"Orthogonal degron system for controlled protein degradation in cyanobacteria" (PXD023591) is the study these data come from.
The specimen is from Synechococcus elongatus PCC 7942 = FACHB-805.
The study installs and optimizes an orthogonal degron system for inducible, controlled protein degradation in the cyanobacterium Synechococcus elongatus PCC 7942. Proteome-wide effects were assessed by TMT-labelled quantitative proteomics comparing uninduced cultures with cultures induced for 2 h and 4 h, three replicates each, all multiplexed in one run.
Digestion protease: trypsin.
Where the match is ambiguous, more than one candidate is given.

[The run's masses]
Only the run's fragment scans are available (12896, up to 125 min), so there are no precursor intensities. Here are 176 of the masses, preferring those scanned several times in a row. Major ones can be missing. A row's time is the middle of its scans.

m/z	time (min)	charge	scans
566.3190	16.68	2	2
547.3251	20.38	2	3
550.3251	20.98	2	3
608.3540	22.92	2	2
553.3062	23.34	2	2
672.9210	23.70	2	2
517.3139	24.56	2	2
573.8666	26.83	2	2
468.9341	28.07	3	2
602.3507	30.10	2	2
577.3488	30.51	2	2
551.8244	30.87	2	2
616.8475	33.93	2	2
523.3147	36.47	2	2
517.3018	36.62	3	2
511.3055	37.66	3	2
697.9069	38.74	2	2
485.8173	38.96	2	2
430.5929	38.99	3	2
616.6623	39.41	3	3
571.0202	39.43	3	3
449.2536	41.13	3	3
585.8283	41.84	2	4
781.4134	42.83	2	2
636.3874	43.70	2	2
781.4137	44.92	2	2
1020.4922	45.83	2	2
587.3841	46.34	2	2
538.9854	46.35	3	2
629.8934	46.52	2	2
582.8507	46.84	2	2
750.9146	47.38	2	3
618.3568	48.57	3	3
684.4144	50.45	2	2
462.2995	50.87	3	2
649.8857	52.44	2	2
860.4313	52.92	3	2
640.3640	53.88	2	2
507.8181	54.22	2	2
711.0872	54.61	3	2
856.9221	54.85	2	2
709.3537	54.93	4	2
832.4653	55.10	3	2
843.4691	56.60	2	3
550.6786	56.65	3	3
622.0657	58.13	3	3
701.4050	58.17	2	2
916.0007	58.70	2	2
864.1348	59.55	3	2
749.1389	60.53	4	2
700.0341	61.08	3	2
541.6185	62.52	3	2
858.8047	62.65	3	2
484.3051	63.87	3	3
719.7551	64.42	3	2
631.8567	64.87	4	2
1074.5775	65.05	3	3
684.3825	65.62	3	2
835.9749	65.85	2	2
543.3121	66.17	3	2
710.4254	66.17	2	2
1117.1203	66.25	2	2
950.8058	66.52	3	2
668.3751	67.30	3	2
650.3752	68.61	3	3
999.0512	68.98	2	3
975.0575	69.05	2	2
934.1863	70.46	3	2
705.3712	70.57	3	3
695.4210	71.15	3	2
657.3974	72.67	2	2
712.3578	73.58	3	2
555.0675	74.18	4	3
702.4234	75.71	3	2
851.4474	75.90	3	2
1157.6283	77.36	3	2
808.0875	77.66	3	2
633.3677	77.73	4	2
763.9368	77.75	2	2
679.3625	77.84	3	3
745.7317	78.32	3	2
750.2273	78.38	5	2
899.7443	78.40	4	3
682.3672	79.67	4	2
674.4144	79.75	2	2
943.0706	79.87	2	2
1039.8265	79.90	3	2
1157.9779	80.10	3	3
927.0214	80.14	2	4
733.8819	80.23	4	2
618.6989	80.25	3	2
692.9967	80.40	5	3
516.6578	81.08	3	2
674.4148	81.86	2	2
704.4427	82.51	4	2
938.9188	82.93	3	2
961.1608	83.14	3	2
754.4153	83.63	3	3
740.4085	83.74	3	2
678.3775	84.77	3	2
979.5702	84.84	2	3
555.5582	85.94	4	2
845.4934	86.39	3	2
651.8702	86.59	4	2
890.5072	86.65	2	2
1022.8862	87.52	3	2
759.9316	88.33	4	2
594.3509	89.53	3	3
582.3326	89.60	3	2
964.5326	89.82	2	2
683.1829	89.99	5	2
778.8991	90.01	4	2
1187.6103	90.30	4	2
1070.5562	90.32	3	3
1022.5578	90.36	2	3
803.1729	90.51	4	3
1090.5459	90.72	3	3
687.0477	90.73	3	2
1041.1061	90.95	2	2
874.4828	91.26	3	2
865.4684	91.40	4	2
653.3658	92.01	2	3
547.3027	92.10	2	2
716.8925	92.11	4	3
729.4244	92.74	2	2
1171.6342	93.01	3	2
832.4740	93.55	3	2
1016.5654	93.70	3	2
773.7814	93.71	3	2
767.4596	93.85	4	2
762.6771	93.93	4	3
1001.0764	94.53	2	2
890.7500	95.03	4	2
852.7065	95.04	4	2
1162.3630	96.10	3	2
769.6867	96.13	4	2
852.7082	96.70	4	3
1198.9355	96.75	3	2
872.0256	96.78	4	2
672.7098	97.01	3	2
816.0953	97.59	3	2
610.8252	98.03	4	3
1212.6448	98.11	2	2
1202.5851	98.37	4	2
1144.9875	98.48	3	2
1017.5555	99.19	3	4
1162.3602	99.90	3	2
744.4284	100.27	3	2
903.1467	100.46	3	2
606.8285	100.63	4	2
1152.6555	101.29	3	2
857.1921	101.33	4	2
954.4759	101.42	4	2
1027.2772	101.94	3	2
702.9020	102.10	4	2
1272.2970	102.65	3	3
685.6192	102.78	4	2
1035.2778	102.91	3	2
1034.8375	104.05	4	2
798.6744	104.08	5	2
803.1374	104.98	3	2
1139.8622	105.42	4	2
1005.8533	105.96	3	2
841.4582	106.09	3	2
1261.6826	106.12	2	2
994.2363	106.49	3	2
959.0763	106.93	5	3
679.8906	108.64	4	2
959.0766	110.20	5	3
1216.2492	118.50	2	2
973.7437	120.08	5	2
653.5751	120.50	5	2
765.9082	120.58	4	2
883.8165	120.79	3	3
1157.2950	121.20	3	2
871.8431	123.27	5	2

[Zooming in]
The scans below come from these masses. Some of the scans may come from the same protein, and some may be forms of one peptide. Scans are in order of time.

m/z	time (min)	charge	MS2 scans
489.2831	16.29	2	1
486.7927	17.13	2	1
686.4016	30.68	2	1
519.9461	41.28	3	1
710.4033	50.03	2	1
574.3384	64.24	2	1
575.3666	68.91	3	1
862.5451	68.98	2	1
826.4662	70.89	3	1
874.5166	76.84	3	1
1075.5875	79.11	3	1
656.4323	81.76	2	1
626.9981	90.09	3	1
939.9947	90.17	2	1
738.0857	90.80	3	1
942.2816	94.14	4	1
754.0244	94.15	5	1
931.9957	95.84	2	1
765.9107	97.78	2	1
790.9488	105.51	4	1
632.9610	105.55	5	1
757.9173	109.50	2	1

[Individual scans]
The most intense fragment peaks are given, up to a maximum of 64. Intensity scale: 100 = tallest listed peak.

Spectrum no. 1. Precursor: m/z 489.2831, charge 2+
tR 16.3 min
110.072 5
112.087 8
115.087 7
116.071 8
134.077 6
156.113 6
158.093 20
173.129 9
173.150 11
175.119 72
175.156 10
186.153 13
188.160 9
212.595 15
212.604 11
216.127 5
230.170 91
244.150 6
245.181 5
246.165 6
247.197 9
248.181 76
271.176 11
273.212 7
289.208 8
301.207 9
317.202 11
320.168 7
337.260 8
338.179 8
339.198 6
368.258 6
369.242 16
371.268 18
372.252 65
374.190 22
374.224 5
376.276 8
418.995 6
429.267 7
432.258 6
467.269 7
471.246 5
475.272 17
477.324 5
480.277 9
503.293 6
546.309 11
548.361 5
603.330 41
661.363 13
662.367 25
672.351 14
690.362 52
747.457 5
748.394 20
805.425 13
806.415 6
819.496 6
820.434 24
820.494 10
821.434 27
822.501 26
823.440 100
Sequences that fit:
1. [TMT6plex]-SGTAGSLR	99%
Peak assignments: 112.09 [Imm-R-NH3]; 158.09 [y1-NH3]; 175.12 [y1]; 230.17 [tag ion]; 271.18 [y2-NH3]; 289.21 [a1]; 317.20 [b1]; 374.22 [b2]; 432.26 [y4]; 475.27 [b3]; 480.28 [precursor-H2O++]; 503.29 [y5]; 546.31 [b4]; 603.33 [b5]; 661.36 [y7]; 662.37 [a6]; 672.35 [b6-H2O]; 690.36 [b6]

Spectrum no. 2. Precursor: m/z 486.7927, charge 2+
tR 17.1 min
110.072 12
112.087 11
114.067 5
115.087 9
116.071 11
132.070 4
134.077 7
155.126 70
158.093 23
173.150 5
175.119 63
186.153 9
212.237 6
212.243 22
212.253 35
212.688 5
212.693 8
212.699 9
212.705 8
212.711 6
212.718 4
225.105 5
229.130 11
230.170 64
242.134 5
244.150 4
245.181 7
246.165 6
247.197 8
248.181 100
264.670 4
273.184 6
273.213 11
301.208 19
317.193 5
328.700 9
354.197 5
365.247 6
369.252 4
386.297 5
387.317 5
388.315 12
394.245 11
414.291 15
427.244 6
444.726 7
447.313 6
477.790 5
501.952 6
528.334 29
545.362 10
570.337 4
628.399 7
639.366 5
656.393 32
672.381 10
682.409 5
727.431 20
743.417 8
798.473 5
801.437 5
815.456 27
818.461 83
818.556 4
Sequences that fit:
1. [TMT6plex]-ALNQAAR	99%
Peak assignments: 112.09 [Imm-R-NH3]; 158.09 [y1-NH3]; 175.12 [y1]; 229.13 [y2-NH3]; 230.17 [tag ion]; 273.21 [a1]; 301.21 [b1]; 317.19 [y3]; 386.30 [a2]; 414.29 [b2]; 427.24 [y4-H2O]; 477.79 [precursor-H2O++]; 528.33 [b3]; 628.40 [a4]; 639.37 [b4-NH3]; 656.39 [b4]; 672.38 [y6]; 727.43 [b5]; 798.47 [b6]

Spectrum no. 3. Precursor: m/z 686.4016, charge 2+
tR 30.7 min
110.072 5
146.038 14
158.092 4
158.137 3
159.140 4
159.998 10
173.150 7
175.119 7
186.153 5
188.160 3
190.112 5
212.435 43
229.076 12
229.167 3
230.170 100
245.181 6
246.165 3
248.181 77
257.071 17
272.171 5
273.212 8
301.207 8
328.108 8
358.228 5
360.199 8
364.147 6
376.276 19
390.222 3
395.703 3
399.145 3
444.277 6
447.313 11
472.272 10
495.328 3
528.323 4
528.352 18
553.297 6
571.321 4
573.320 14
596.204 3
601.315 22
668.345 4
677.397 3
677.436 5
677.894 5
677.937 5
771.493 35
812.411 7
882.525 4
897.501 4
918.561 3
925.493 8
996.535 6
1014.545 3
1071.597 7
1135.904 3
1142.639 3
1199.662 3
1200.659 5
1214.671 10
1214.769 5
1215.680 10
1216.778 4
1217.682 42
Sequences that fit:
1. [TMT6plex]-AGNEPNLAK[TMT6plex]	99%
Peak assignments: 230.17 [tag ion]; 273.21 [a1]; 301.21 [b1]; 358.23 [b2]; 376.28 [y1]; 444.28 [a3]; 447.31 [y2]; 472.27 [b3]; 573.32 [a4]; 601.32 [b4]; 677.40 [precursor-H2O++]; 677.89 [precursor-NH3++]; 771.49 [y5]; 812.41 [b6]; 882.53 [y6-H2O]; 897.50 [a7]; 925.49 [b7]; 996.54 [b8]; 1071.60 [y8]

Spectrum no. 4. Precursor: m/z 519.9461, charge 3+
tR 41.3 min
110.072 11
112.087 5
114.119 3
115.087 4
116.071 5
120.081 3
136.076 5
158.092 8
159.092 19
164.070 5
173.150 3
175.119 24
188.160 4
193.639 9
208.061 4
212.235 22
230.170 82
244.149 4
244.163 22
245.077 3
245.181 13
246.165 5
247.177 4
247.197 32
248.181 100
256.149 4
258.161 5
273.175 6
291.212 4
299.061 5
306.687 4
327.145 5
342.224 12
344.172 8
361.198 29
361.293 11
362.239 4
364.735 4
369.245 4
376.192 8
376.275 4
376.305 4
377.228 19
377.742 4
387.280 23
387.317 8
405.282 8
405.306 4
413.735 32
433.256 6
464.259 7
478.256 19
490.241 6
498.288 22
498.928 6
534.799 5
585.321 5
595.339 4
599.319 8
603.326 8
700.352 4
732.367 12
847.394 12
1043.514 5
Sequences that fit:
1. [TMT6plex]-REPVDELEWR	99%
Peak assignments: 112.09 [Imm-R-NH3]; 158.09 [y1-NH3]; 159.09 [Imm-W]; 175.12 [y1]; 193.64 [b1++]; 230.17 [tag ion]; 258.16 [b2++]; 306.69 [b3++]; 344.17 [y2-NH3]; 361.20 [y2]; 413.74 [b5++]; 478.26 [b6++]; 490.24 [y3]; 498.29 [b2-NH3]; 534.80 [b7++]; 595.34 [b3-NH3]; 599.32 [b8++]; 603.33 [y4]; 732.37 [y5]; 847.39 [y6]; 1043.51 [y8]

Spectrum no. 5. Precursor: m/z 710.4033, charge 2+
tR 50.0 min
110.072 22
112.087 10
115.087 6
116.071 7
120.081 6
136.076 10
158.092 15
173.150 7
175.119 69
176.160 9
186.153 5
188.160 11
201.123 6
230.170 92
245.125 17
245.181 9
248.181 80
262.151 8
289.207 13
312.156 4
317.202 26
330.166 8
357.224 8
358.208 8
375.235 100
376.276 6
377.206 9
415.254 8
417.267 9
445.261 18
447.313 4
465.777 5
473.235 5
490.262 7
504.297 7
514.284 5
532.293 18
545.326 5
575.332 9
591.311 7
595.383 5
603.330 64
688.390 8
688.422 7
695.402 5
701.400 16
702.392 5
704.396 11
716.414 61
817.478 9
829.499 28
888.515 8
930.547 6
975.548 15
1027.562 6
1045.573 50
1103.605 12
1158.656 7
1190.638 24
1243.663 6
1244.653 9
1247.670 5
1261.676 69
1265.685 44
Sequences that fit:
1. [TMT6plex]-SQSAILTDLSR	99%
Peak assignments: 112.09 [Imm-R-NH3]; 158.09 [y1-NH3]; 175.12 [y1]; 201.12 [internal LS]; 230.17 [tag ion]; 245.13 [y2-NH3]; 262.15 [y2]; 289.21 [a1]; 312.16 [internal LTD-H2O]; 317.20 [b1]; 330.17 [internal LTD]; 357.22 [y3-H2O]; 358.21 [y3-NH3]; 375.24 [y3]; 417.27 [a2]; 445.26 [b2]; 473.24 [y4-NH3]; 490.26 [y4]; 504.30 [a3]; 514.28 [b3-H2O]; 532.29 [b3]; 575.33 [a4]; 591.31 [y5]; 603.33 [b4]; 688.42 [a5]; 701.40 [precursor-H2O++]; 704.40 [y6]; 716.41 [b5]; 817.48 [y7]; 829.50 [b6]; 888.52 [y8]; 930.55 [b7]; 975.55 [y9]; 1027.56 [b8-H2O]; 1045.57 [b8]; 1103.61 [y10]; 1158.66 [b9]

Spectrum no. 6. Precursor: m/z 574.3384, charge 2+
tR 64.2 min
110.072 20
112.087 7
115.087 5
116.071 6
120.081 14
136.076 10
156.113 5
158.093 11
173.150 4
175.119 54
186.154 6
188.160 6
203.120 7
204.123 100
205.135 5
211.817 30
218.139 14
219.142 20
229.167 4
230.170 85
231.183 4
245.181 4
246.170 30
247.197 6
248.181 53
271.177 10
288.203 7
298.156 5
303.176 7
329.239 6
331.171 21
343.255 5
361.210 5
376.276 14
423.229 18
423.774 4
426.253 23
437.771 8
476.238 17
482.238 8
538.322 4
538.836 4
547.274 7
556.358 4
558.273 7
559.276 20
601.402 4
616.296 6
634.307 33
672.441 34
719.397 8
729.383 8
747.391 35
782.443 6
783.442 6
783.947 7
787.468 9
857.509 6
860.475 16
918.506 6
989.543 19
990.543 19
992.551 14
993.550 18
Sequences that fit:
1. [TMT6plex]-MDASLLLR	99%
Peak assignments: 112.09 [Imm-R-NH3]; 158.09 [y1-NH3]; 175.12 [y1]; 230.17 [tag ion]; 271.18 [y2-NH3]; 288.20 [y2]; 361.21 [b1]; 476.24 [b2]; 547.27 [b3]; 601.40 [y5]; 616.30 [b4-H2O]; 634.31 [b4]; 672.44 [y6]; 719.40 [a5]; 729.38 [b5-H2O]; 747.39 [b5]; 787.47 [y7]; 860.48 [b6]

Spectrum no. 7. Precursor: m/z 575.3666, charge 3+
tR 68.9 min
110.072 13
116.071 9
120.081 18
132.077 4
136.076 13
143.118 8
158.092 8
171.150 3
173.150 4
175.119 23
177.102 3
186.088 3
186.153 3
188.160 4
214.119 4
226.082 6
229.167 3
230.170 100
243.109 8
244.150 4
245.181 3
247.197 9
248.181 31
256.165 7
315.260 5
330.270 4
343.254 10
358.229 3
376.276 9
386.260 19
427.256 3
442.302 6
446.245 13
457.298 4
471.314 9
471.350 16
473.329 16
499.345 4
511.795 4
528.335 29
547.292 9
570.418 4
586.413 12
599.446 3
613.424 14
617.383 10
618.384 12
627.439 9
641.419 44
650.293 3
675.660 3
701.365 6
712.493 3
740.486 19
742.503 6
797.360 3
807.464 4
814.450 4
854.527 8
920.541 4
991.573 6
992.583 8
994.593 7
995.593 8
Sequences that fit:
1. [TMT6plex]-LQGLVNQGVLK[TMT6plex]P	99%
Peak assignments: 116.07 [y1]; 230.17 [tag ion]; 315.26 [a1]; 343.25 [b1]; 471.31 [b2]; 473.33 [y2]; 528.34 [b3]; 570.42 [internal VLK[TMT6plex]]; 586.41 [y3]; 613.42 [a4]; 627.44 [internal GVLK[TMT6plex]]; 641.42 [b4]; 712.49 [a5]; 740.49 [b5]; 742.50 [y5]; 854.53 [b6]

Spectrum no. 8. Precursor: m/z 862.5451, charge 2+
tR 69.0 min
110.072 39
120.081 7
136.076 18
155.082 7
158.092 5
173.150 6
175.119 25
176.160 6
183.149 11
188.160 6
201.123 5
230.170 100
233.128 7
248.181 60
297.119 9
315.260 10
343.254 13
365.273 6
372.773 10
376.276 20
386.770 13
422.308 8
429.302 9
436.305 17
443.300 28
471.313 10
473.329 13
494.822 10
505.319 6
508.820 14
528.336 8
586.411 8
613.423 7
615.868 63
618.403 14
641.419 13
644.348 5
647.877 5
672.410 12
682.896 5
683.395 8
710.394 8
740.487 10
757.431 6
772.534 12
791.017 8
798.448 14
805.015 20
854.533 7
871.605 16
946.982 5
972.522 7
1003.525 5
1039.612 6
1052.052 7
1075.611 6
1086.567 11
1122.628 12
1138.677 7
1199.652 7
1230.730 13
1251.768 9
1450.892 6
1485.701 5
The same neutral mass as scan 7, at another charge and at about the same time. Shared peaks include scan 7's b1, b2, b3, b4, b5, b6, y2 and y3.
Sequences that fit:
1. [TMT6plex]-LQGLVNQGVLK[TMT6plex]P	99%
Peak assignments: 230.17 [tag ion]; 315.26 [a1]; 343.25 [b1]; 471.31 [b2]; 473.33 [y2]; 528.34 [b3]; 586.41 [y3]; 613.42 [a4]; 641.42 [b4]; 740.49 [b5]; 805.02 [b11++]; 854.53 [b6]; 1039.61 [b8]; 1138.68 [b9]; 1251.77 [b10]

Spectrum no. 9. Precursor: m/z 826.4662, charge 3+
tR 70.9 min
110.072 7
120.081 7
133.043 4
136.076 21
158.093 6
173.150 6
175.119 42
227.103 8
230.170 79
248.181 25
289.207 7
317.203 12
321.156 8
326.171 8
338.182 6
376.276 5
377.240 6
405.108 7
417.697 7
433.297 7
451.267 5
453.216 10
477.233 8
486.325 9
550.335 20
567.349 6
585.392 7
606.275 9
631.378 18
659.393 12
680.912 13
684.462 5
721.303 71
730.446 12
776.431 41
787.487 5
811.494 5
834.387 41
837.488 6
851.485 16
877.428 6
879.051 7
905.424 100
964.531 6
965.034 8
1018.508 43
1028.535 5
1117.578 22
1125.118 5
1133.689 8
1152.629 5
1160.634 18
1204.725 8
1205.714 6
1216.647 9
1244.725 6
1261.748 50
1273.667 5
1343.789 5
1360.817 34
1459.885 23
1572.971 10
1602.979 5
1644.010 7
Sequences that fit:
1. [TMT6plex]-SC[Carbamidomethyl]EDLAIVVGAK[TMT6plex]PEVLYR	99%
Peak assignments: 133.04 [Imm-C(cam)]; 136.08 [Imm-Y]; 158.09 [y1-NH3]; 175.12 [y1]; 227.10 [internal PE]; 230.17 [tag ion]; 289.21 [a1]; 317.20 [b1]; 321.16 [y2-NH3]; 326.17 [internal PEV]; 338.18 [y2]; 405.11 [internal C[Carbamidomethyl]ED]; 451.27 [y3]; 477.23 [b2]; 486.33 [internal GAK[TMT6plex]]; 550.34 [y4]; 567.35 [y7++]; 585.39 [internal VGAK[TMT6plex]]; 606.28 [b3]; 631.38 [y9++]; 680.91 [y10++]; 721.30 [b4]; 730.45 [y11++]; 776.43 [y6]; 834.39 [b5]; 851.49 [b12++]; 877.43 [a6]; 879.05 [y14++]; 905.42 [b6]; 964.53 [b14++]; 965.03 [b14++ isotope]; 1018.51 [b7]; 1117.58 [b8]; 1133.69 [y7]; 1204.73 [y8]; 1216.65 [b9]; 1244.73 [y9-NH3]; 1261.75 [y9]; 1273.67 [b10]; 1343.79 [y10-NH3]; 1360.82 [y10]; 1459.89 [y11]; 1572.97 [y12]; 1644.01 [y13]

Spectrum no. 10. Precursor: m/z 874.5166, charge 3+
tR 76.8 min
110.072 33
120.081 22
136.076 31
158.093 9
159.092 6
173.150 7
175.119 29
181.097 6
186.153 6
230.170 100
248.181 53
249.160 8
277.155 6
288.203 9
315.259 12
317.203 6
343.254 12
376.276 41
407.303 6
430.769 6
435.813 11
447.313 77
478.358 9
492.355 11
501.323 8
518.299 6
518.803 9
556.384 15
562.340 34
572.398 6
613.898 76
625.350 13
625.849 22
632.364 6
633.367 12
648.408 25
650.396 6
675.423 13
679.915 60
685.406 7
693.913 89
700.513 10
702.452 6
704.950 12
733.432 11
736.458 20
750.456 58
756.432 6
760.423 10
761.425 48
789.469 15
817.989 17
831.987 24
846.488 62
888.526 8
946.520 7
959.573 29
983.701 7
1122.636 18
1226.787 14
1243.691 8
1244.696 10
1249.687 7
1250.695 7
Sequences that fit:
1. [TMT6plex]-IK[TMT6plex]LGLQDC[Carbamidomethyl]LYLGNLDAK[TMT6plex]	99%
Peak assignments: 136.08 [Imm-Y]; 230.17 [tag ion]; 249.16 [internal LY-CO]; 277.16 [internal LY]; 315.26 [a1]; 343.25 [b1]; 376.28 [y1]; 407.30 [b3++]; 435.81 [b4++]; 447.31 [y2]; 492.36 [b5++]; 556.38 [b6++]; 562.34 [y3]; 613.90 [b7++]; 675.42 [y4]; 685.41 [b8-NH3++]; 693.91 [b8++]; 700.51 [b2]; 750.46 [b9++]; 789.47 [y5]; 831.99 [b10++]; 846.49 [y6]; 888.53 [b11++]; 959.57 [y7]; 983.70 [b5]; 1122.64 [y8]; 1226.79 [b7]
Another precursor seems to contribute: [TMT6plex]-RFQQVFVDQPTVEDTISILR (3+), giving 175.12 [y1]; 288.20 [y2]; 702.45 [y6]; 946.52 [y8]; 1243.69 [y11]; 1249.69 [b8]

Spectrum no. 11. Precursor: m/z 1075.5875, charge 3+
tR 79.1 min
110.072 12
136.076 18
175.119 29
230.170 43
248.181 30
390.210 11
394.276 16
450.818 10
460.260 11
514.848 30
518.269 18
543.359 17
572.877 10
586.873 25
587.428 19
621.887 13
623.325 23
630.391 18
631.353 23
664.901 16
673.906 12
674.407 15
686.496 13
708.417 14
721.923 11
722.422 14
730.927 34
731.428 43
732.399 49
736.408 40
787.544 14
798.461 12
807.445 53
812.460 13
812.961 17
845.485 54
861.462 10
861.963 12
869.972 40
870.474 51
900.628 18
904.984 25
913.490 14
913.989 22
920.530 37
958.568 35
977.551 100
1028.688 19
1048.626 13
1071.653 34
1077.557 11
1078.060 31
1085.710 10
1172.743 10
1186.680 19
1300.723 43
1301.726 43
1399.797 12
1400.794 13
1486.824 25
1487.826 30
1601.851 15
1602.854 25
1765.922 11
Sequences that fit:
1. [TMT6plex]-K[TMT6plex]VTLQGSSSNYDSVNDLLLTLQQSR	99%
Peak assignments: 136.08 [Imm-Y]; 175.12 [y1]; 230.17 [tag ion]; 390.21 [y3]; 394.28 [b3++]; 450.82 [b4++]; 514.85 [b5++]; 518.27 [y4]; 543.36 [b6++]; 586.87 [b7++]; 587.43 [b1]; 630.39 [b8++]; 631.35 [y5]; 664.90 [b9-H2O++]; 673.91 [b9++]; 674.41 [b9++ isotope]; 686.50 [b2]; 721.92 [b10-H2O++]; 722.42 [b10-H2O++ isotope]; 730.93 [b10++]; 731.43 [b10++ isotope]; 732.40 [y6]; 787.54 [b3]; 812.46 [b11++]; 812.96 [b11++ isotope]; 845.49 [y7]; 861.46 [b12-NH3++]; 861.96 [b12-NH3++ isotope]; 869.97 [b12++]; 870.47 [b12++ isotope]; 900.63 [b4]; 904.98 [b13-NH3++]; 913.49 [b13++]; 913.99 [b13++ isotope]; 958.57 [y8]; 1028.69 [b5]; 1071.65 [y9]; 1077.56 [b16++]; 1085.71 [b6]; 1172.74 [b7]; 1186.68 [y10]; 1300.72 [y11]; 1301.73 [y11 isotope]; 1399.80 [y12]; 1400.79 [y12 isotope]; 1486.82 [y13]; 1487.83 [y13 isotope]; 1601.85 [y14]; 1602.85 [y14 isotope]

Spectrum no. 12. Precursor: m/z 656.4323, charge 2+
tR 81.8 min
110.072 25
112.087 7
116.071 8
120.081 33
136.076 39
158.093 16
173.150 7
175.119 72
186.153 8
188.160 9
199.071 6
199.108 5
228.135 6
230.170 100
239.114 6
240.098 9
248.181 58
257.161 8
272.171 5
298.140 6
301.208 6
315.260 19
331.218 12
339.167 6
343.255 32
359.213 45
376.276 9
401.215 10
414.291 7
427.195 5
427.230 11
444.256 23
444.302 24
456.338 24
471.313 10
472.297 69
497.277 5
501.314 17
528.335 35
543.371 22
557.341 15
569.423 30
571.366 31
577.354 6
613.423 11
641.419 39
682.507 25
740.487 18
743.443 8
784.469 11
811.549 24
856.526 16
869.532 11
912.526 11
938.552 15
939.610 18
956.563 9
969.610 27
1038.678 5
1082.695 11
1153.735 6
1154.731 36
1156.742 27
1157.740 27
Sequences that fit:
1. [TMT6plex]-LLLLEQVVR	99%
Peak assignments: 112.09 [Imm-R-NH3]; 158.09 [y1-NH3]; 175.12 [y1]; 230.17 [tag ion]; 257.16 [y2-NH3]; 315.26 [a1]; 343.26 [b1]; 456.34 [b2]; 501.31 [y4]; 569.42 [b3]; 682.51 [b4]; 743.44 [y6]; 811.55 [b5]; 856.53 [y7]; 939.61 [b6]; 969.61 [y8]; 1038.68 [b7]
Another precursor seems to contribute: [TMT6plex]-AGLGLVESVQQVLPTAR (3+), giving 444.26 [y4]; 471.31 [b3]; 528.34 [b4]; 557.34 [y5]; 641.42 [b5]; 740.49 [b6]; 784.47 [y7]; 869.53 [b7]; 912.53 [y8]; 956.56 [b8]

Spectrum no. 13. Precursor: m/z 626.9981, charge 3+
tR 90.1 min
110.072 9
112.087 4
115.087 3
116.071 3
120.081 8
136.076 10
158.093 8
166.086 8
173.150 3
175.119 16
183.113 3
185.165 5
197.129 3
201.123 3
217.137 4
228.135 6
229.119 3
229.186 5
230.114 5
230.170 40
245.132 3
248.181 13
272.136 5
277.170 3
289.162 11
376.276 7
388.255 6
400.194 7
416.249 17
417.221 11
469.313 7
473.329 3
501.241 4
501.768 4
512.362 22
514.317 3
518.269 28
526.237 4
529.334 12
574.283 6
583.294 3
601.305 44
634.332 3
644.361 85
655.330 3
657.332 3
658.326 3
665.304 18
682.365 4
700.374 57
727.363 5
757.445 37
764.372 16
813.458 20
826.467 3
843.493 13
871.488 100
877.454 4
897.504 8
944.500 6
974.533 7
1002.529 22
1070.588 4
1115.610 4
Sequences that fit:
1. [TMT6plex]-WLDLNMLVM[Oxidation]TQGGR	99%
Peak assignments: 112.09 [Imm-R-NH3]; 158.09 [y1-NH3]; 175.12 [y1]; 201.12 [internal LD-CO]; 217.14 [internal ML-CO]; 228.14 [internal LN]; 229.12 [internal LD]; 230.11 [internal TQ]; 230.17 [tag ion]; 245.13 [internal ML]; 272.14 [y3-NH3]; 289.16 [y3]; 388.26 [a1]; 400.19 [y4-NH3]; 416.25 [b1]; 417.22 [y4]; 501.24 [y5-NH3]; 518.27 [y5]; 529.33 [b2]; 601.31 [y6-CH4SO]; 644.36 [b3]; 665.30 [y6]; 700.37 [y7-CH4SO]; 757.45 [b4]; 764.37 [y7]; 813.46 [y8-CH4SO]; 843.49 [a5]; 871.49 [b5]; 877.45 [y8]; 944.50 [y9-CH4SO]; 974.53 [a6]; 1002.53 [b6]; 1115.61 [b7]

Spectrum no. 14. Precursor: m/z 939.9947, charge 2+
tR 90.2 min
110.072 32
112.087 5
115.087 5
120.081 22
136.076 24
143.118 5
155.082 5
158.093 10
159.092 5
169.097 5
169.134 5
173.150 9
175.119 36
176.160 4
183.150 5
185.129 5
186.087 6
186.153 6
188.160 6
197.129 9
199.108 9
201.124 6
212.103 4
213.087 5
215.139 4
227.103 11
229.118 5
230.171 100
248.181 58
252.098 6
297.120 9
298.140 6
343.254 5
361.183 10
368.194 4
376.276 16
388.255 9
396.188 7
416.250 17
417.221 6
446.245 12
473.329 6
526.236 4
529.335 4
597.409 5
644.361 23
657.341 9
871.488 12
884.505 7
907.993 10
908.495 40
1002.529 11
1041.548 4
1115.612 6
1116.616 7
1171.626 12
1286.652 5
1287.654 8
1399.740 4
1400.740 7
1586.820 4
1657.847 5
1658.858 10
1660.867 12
Same neutral mass as scan 13, in a different charge state and at about the same time. Recurring here: scan 13's b1, b2, b3, b5, b6, b7, y1 and y4.
Sequences that fit:
1. [TMT6plex]-WLDLNMLVM[Oxidation]TQGGR	99%
Peak assignments: 112.09 [Imm-R-NH3]; 158.09 [y1-NH3]; 159.09 [Imm-W]; 175.12 [y1]; 230.17 [tag ion]; 388.26 [a1]; 416.25 [b1]; 417.22 [y4]; 529.34 [b2]; 644.36 [b3]; 871.49 [b5]; 907.99 [precursor-CH4SO++]; 1002.53 [b6]; 1115.61 [b7]; 1116.62 [b7 isotope]; 1171.63 [y11-CH4SO]; 1286.65 [y12-CH4SO]; 1287.65 [y12-CH4SO isotope]; 1399.74 [y13-CH4SO]

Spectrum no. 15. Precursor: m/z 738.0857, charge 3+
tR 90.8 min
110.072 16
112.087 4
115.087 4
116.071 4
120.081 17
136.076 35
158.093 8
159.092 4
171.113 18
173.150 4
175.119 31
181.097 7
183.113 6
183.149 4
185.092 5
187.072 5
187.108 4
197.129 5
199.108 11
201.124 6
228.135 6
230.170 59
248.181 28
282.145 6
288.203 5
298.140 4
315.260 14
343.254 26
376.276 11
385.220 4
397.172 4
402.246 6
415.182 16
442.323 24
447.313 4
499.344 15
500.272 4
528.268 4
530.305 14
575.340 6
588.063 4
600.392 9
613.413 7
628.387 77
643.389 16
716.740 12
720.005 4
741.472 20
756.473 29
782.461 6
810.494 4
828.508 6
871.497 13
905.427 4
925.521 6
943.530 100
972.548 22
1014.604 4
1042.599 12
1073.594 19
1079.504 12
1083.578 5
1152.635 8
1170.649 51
Sequences that fit:
1. [TMT6plex]-IVGELSDVPTTDLLQNLR	99%
Peak assignments: 112.09 [Imm-R-NH3]; 158.09 [y1-NH3]; 171.11 [internal PT-CO]; 175.12 [y1]; 181.10 [internal PT-H2O]; 183.11 [internal LS-H2O]; 187.07 [internal GE]; 197.13 [internal VP]; 199.11 [internal PT]; 201.12 [internal LS]; 228.14 [internal NL]; 230.17 [tag ion]; 288.20 [y2]; 315.26 [a1]; 343.25 [b1]; 385.22 [y3-NH3]; 402.25 [y3]; 415.18 [internal PTTD]; 442.32 [b2]; 499.34 [b3]; 528.27 [internal PTTDL]; 530.31 [y4]; 600.39 [a4]; 628.39 [b4]; 643.39 [y5]; 741.47 [b5]; 756.47 [y6]; 810.49 [b6-H2O]; 828.51 [b6]; 871.50 [y7]; 925.52 [b7-H2O]; 943.53 [b7]; 972.55 [y8]; 1014.60 [a8]; 1042.60 [b8]; 1073.59 [y9]; 1152.64 [y10-H2O]; 1170.65 [y10]

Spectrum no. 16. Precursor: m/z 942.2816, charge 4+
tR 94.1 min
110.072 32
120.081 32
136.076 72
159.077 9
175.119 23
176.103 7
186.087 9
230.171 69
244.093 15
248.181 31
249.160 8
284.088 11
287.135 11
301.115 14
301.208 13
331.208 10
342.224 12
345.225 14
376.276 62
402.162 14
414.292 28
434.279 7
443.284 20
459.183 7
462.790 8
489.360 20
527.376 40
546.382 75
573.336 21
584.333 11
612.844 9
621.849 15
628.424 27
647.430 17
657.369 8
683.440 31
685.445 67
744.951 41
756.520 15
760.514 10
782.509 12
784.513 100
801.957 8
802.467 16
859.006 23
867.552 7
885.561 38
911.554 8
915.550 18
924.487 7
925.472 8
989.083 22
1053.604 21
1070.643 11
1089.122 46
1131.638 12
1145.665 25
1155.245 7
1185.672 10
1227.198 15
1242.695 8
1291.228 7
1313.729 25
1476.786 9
Sequences that fit:
1. [TMT6plex]-ALITGVTGQDGAYLAEFLLDK[TMT6plex]GYEVHGIK[TMT6plex]	99%
Peak assignments: 110.07 [Imm-H]; 120.08 [Imm-F]; 136.08 [Imm-Y]; 159.08 [internal TG]; 186.09 [internal GQ]; 230.17 [tag ion]; 244.09 [internal QD]; 287.14 [internal TGQ]; 301.12 [internal GQD]; 301.21 [b1]; 342.22 [y4++]; 376.28 [y1]; 402.16 [internal TGQD]; 414.29 [b2]; 489.36 [y2]; 527.38 [b3]; 546.38 [y3]; 628.42 [b4]; 683.44 [y4]; 685.45 [b5]; 744.95 [y9++]; 756.52 [a6]; 782.51 [y5]; 784.51 [b6]; 802.47 [y10++]; 859.01 [y11++]; 867.55 [b7-H2O]; 885.56 [b7]; 911.55 [y6]; 915.55 [y12++]; 989.08 [y13++]; 1053.60 [y14++]; 1070.64 [b9]; 1089.12 [y15++]; 1131.64 [y8]; 1145.67 [y16++]; 1185.67 [b10]; 1227.20 [y17++]; 1242.70 [b11]; 1291.23 [y19++]; 1313.73 [b12]; 1476.79 [b13]

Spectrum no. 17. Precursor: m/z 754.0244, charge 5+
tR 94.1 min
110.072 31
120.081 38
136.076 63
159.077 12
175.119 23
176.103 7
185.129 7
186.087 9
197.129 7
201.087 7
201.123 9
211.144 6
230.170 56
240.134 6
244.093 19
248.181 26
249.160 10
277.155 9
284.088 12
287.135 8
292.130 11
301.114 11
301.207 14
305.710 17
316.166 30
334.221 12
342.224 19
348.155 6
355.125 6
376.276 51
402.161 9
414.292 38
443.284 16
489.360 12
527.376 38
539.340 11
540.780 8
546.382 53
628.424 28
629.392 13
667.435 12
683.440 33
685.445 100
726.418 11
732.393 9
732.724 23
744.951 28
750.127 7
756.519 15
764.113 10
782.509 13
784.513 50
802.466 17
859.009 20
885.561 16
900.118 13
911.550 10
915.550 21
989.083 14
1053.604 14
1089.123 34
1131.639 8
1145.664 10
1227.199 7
Same neutral mass as scan 16, at another charge and at about the same time. Recurring here: that scan's y10++, y11++, y12++, y13++, y14++, y15++, y16++ and y17++.
Sequences that fit:
1. [TMT6plex]-ALITGVTGQDGAYLAEFLLDK[TMT6plex]GYEVHGIK[TMT6plex]	99%
Peak assignments: 110.07 [Imm-H]; 120.08 [Imm-F]; 136.08 [Imm-Y]; 159.08 [internal TG]; 185.13 [internal LA]; 186.09 [internal GQ]; 201.09 [internal AE]; 201.12 [internal VT]; 230.17 [tag ion]; 244.09 [internal QD]; 249.16 [internal YL-CO]; 277.16 [internal YL]; 287.14 [internal TGQ]; 292.13 [internal GAY]; 301.11 [internal GQD]; 301.21 [b1]; 342.22 [y4++]; 348.16 [internal AEF]; 376.28 [y1]; 402.16 [internal TGQD]; 414.29 [b2]; 489.36 [y2]; 527.38 [b3]; 546.38 [y3]; 628.42 [b4]; 667.44 [b5-H2O]; 683.44 [y4]; 685.45 [b5]; 726.42 [y15+++]; 744.95 [y9++]; 756.52 [a6]; 764.11 [y16+++]; 782.51 [y5]; 784.51 [b6]; 802.47 [y10++]; 859.01 [y11++]; 885.56 [b7]; 911.55 [y6]; 915.55 [y12++]; 989.08 [y13++]; 1053.60 [y14++]; 1089.12 [y15++]; 1131.64 [y8]; 1145.66 [y16++]; 1227.20 [y17++]

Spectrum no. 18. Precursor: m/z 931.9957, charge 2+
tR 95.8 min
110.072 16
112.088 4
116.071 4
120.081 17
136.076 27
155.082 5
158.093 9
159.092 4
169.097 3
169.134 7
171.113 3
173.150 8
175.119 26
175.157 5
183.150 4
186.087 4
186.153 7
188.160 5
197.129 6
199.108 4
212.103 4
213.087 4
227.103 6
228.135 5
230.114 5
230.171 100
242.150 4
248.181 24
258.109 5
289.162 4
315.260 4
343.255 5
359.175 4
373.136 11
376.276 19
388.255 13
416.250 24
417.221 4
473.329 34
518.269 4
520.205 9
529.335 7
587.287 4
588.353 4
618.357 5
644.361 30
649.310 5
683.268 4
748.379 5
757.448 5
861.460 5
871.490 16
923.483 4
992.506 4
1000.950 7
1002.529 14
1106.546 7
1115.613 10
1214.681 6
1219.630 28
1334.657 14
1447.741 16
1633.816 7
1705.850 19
Against scan 13, the neutral mass is about 16.00 Da lighter. Shared peaks include that scan's b4, b5, b6, b7, y1, y3, y4 and y5. Moved by the same mass: that scan's y6 to 649.31, y7 to 748.38, y8 to 861.46.
Sequences that fit:
1. [TMT6plex]-WLDLNMLVMTQGGR	99%
Peak assignments: 112.09 [Imm-R-NH3]; 158.09 [y1-NH3]; 159.09 [Imm-W]; 175.12 [y1]; 230.17 [tag ion]; 289.16 [y3]; 359.18 [internal LNM]; 388.26 [a1]; 416.25 [b1]; 417.22 [y4]; 518.27 [y5]; 529.34 [b2]; 644.36 [b3]; 649.31 [y6]; 748.38 [y7]; 757.45 [b4]; 861.46 [y8]; 871.49 [b5]; 923.48 [precursor-NH3++]; 992.51 [y9]; 1002.53 [b6]; 1106.55 [y10]; 1115.61 [b7]; 1214.68 [b8]; 1219.63 [y11]; 1334.66 [y12]; 1447.74 [y13]

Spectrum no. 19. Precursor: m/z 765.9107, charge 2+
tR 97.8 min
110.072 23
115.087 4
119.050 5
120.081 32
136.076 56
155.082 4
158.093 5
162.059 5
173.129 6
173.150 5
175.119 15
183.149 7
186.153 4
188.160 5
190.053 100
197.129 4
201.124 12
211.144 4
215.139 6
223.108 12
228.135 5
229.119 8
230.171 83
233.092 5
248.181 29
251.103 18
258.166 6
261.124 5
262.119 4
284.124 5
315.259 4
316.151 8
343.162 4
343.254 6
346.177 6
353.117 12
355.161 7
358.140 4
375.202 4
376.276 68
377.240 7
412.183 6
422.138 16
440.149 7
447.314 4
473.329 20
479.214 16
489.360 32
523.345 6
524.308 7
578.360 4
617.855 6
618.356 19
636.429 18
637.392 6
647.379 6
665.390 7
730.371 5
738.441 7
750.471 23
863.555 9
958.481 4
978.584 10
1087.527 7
Sequences that fit:
1. [Acetyl]-M[Oxidation]YSLDINFLK[TMT6plex]	99%
Peak assignments: 120.08 [Imm-F]; 136.08 [Imm-Y]; 162.06 [a1]; 173.13 [internal SL-CO]; 190.05 [b1]; 201.12 [internal SL]; 223.11 [internal YS-CO]; 228.14 [internal IN]; 229.12 [internal LD]; 230.17 [tag ion]; 233.09 [internal YS-H2O]; 251.10 [internal YS]; 262.12 [internal NF]; 316.15 [internal SLD]; 343.16 [internal DIN]; 353.12 [b2]; 375.20 [internal INF]; 376.28 [y1]; 422.14 [b3-H2O]; 440.15 [b3]; 479.21 [internal YSLD]; 489.36 [y2]; 636.43 [y3]; 750.47 [y4]; 863.56 [y5]; 978.58 [y6]

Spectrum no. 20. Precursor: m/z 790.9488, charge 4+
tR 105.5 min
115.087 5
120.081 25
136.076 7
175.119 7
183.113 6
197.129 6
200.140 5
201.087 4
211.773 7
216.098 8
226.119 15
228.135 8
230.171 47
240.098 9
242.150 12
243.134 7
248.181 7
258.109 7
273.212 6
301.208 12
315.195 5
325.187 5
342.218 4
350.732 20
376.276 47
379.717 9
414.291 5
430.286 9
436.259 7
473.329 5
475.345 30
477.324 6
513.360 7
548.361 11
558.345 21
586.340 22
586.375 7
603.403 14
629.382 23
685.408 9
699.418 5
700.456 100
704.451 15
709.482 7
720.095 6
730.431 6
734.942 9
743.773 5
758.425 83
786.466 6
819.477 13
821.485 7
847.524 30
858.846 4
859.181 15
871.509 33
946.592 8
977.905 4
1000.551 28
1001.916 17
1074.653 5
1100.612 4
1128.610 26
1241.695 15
Sequences that fit:
1. [TMT6plex]-SIQAEIEQINTDTTSLIQVFPQVK[TMT6plex]	99%
Peak assignments: 120.08 [Imm-F]; 200.14 [internal IN-CO]; 201.09 [internal AE]; 216.10 [internal NT]; 226.12 [internal PQ]; 228.14 [internal IN]; 230.17 [tag ion]; 240.10 [internal EQ-H2O]; 242.15 [internal IQ]; 243.13 [internal EI]; 258.11 [internal EQ]; 325.19 [internal PQV]; 342.22 [y4-NH3++]; 350.73 [y4++]; 376.28 [y1]; 430.29 [b2]; 475.35 [y2]; 558.35 [b3]; 586.38 [y3-NH3]; 603.40 [y3]; 629.38 [b4]; 700.46 [y4]; 730.43 [a5]; 758.43 [b5]; 786.47 [y12-H2O++]; 847.52 [y5]; 871.51 [b6]; 946.59 [y6]; 1000.55 [b7]; 1074.65 [y7]; 1100.61 [a8]; 1128.61 [b8]; 1241.70 [b9]

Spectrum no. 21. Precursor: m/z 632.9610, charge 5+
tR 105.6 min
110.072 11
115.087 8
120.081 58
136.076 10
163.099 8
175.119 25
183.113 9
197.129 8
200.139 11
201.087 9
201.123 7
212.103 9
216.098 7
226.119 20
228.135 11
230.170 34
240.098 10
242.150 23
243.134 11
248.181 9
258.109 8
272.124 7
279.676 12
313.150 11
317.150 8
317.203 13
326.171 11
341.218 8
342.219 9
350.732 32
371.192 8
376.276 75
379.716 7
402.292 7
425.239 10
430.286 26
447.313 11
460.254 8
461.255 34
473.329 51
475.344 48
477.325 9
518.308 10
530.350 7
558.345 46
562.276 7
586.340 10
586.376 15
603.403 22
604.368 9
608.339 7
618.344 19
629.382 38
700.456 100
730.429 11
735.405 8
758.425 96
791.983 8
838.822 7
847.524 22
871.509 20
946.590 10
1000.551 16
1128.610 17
The same neutral mass as scan 20, in a different charge state and at about the same time. Shared peaks include scan 20's b8, y1, y2, y3, y4, y4++, y5 and y6.
Sequences that fit:
1. [TMT6plex]-SIQAEIEQINTDTTSLIQVFPQVK[TMT6plex]	99%
Peak assignments: 120.08 [Imm-F]; 183.11 [internal SL-H2O]; 200.14 [internal IN-CO]; 201.09 [internal AE]; 201.12 [internal SL]; 216.10 [internal NT]; 226.12 [internal PQ]; 228.14 [internal IN]; 230.17 [tag ion]; 240.10 [internal EQ-H2O]; 242.15 [internal IQ]; 243.13 [internal EI]; 258.11 [internal EQ]; 317.20 [b1]; 341.22 [internal IQV]; 342.22 [y4-NH3++]; 350.73 [y4++]; 371.19 [internal IEQ]; 376.28 [y1]; 402.29 [a2]; 430.29 [b2]; 475.34 [y2]; 530.35 [a3]; 558.35 [b3]; 586.38 [y3-NH3]; 603.40 [y3]; 629.38 [b4]; 700.46 [y4]; 730.43 [a5]; 758.43 [b5]; 847.52 [y5]; 871.51 [b6]; 946.59 [y6]; 1000.55 [b7]; 1128.61 [b8]

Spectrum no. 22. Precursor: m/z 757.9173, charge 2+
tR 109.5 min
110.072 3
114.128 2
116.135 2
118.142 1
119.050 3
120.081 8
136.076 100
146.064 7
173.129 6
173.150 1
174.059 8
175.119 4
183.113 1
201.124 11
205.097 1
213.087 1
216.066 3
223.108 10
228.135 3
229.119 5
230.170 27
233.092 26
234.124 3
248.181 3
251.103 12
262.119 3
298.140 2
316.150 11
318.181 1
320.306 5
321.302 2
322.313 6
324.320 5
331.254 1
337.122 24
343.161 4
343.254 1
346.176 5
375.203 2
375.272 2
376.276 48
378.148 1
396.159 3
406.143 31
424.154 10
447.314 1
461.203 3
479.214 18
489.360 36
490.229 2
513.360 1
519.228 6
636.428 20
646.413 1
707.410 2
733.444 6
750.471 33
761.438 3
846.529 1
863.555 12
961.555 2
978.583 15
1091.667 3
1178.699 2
Compared with scan 19, this peptide measures about 15.99 Da lighter. Recurring here: that scan's y1, y2, y3, y4, y5 and y6. Shifted by that mass: scan 19's b2 to 337.12, b3 to 424.15.
Sequences that fit:
1. [Acetyl]-MYSLDINFLK[TMT6plex]	90%
Peak assignments: 120.08 [Imm-F]; 136.08 [Imm-Y]; 146.06 [a1]; 173.13 [internal SL-CO]; 174.06 [b1]; 183.11 [internal SL-H2O]; 201.12 [internal SL]; 223.11 [internal YS-CO]; 228.14 [internal IN]; 229.12 [internal LD]; 230.17 [tag ion]; 233.09 [internal YS-H2O]; 234.12 [internal NF-CO]; 251.10 [internal YS]; 262.12 [internal NF]; 298.14 [internal SLD-H2O]; 316.15 [internal SLD]; 337.12 [b2]; 343.16 [internal DIN]; 375.20 [internal INF]; 376.28 [y1]; 396.16 [a3]; 406.14 [b3-H2O]; 424.15 [b3]; 479.21 [internal YSLD]; 489.36 [y2]; 490.23 [internal DINF]; 519.23 [b4-H2O]; 636.43 [y3]; 733.44 [y4-NH3]; 750.47 [y4]; 846.53 [y5-NH3]; 863.56 [y5]; 961.56 [y6-NH3]; 978.58 [y6]; 1091.67 [y7]; 1178.70 [y8]

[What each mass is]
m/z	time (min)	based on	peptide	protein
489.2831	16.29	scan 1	[TMT6plex]-SGTAGSLR	Hydroxyneurosporene-O-methyltransferase (Q31QY8)
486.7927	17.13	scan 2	[TMT6plex]-ALNQAAR	Uncharacterized protein (Q31M00)
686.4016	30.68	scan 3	[TMT6plex]-AGNEPNLAK[TMT6plex]	Hydroxyneurosporene-O-methyltransferase (Q31QY8)
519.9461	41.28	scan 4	[TMT6plex]-REPVDELEWR	Uncharacterized protein (Q31M00)
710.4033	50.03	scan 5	[TMT6plex]-SQSAILTDLSR	Tfp pilus assembly protein PilN-like (Q31KD7)
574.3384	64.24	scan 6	[TMT6plex]-MDASLLLR	Hydroxyneurosporene-O-methyltransferase (Q31QY8)
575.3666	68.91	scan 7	[TMT6plex]-LQGLVNQGVLK[TMT6plex]P	Tfp pilus assembly protein PilN-like (Q31KD7)
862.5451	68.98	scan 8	[TMT6plex]-LQGLVNQGVLK[TMT6plex]P	Tfp pilus assembly protein PilN-like (Q31KD7)
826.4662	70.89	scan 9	[TMT6plex]-SC[Carbamidomethyl]EDLAIVVGAK[TMT6plex]PEVLYR	Hydroxyneurosporene-O-methyltransferase (Q31QY8)
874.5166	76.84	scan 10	[TMT6plex]-IK[TMT6plex]LGLQDC[Carbamidomethyl]LYLGNLDAK[TMT6plex]	gmd
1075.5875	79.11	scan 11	[TMT6plex]-K[TMT6plex]VTLQGSSSNYDSVNDLLLTLQQSR	Tfp pilus assembly protein PilN-like (Q31KD7)
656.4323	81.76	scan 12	[TMT6plex]-LLLLEQVVR	Hydroxyneurosporene-O-methyltransferase (Q31QY8)
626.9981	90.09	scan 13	[TMT6plex]-WLDLNMLVM[Oxidation]TQGGR	Hydroxyneurosporene-O-methyltransferase (Q31QY8)
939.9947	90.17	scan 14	[TMT6plex]-WLDLNMLVM[Oxidation]TQGGR	Hydroxyneurosporene-O-methyltransferase (Q31QY8)
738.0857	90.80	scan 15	[TMT6plex]-IVGELSDVPTTDLLQNLR	Tfp pilus assembly protein PilN-like (Q31KD7)
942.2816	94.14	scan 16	[TMT6plex]-ALITGVTGQDGAYLAEFLLDK[TMT6plex]GYEVHGIK[TMT6plex]	gmd
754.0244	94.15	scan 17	[TMT6plex]-ALITGVTGQDGAYLAEFLLDK[TMT6plex]GYEVHGIK[TMT6plex]	gmd
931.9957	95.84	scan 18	[TMT6plex]-WLDLNMLVMTQGGR	Hydroxyneurosporene-O-methyltransferase (Q31QY8)
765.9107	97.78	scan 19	[Acetyl]-M[Oxidation]YSLDINFLK[TMT6plex]	Tfp pilus assembly protein PilN-like (Q31KD7)
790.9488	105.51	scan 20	[TMT6plex]-SIQAEIEQINTDTTSLIQVFPQVK[TMT6plex]	Tfp pilus assembly protein PilN-like (Q31KD7)
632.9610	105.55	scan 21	[TMT6plex]-SIQAEIEQINTDTTSLIQVFPQVK[TMT6plex]	Tfp pilus assembly protein PilN-like (Q31KD7)
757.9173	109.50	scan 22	[Acetyl]-MYSLDINFLK[TMT6plex]	Tfp pilus assembly protein PilN-like (Q31KD7)

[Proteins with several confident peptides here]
- Scans 1, 3, 6, 9, 12, 13, 14 and 18: 6 peptides of Hydroxyneurosporene-O-methyltransferase (Synpcc7942_0499, Q31QY8). These scans cover residues 1-8, 38-55, 85-92 and 264-295 of its 331 residues.
- Scans 2 and 4: 2 peptides of Uncharacterized protein (Synpcc7942_1889, Q31M00). These scans cover residues 441-457 of its 531 residues.
- Scans 5, 7, 8, 11, 15, 19, 20, 21 and 22: 6 peptides of Tfp pilus assembly protein PilN-like (Synpcc7942_2452, Q31KD7). These scans cover residues 1-10, 88-122, 139-163, 199-216 and 227-238 of its 238 residues.
- Scans 10, 16 and 17: 2 peptides of GDP-mannose 4,6-dehydratase (gmd, Q31NJ7). These scans cover residues 6-34 and 209-225 of its 363 residues.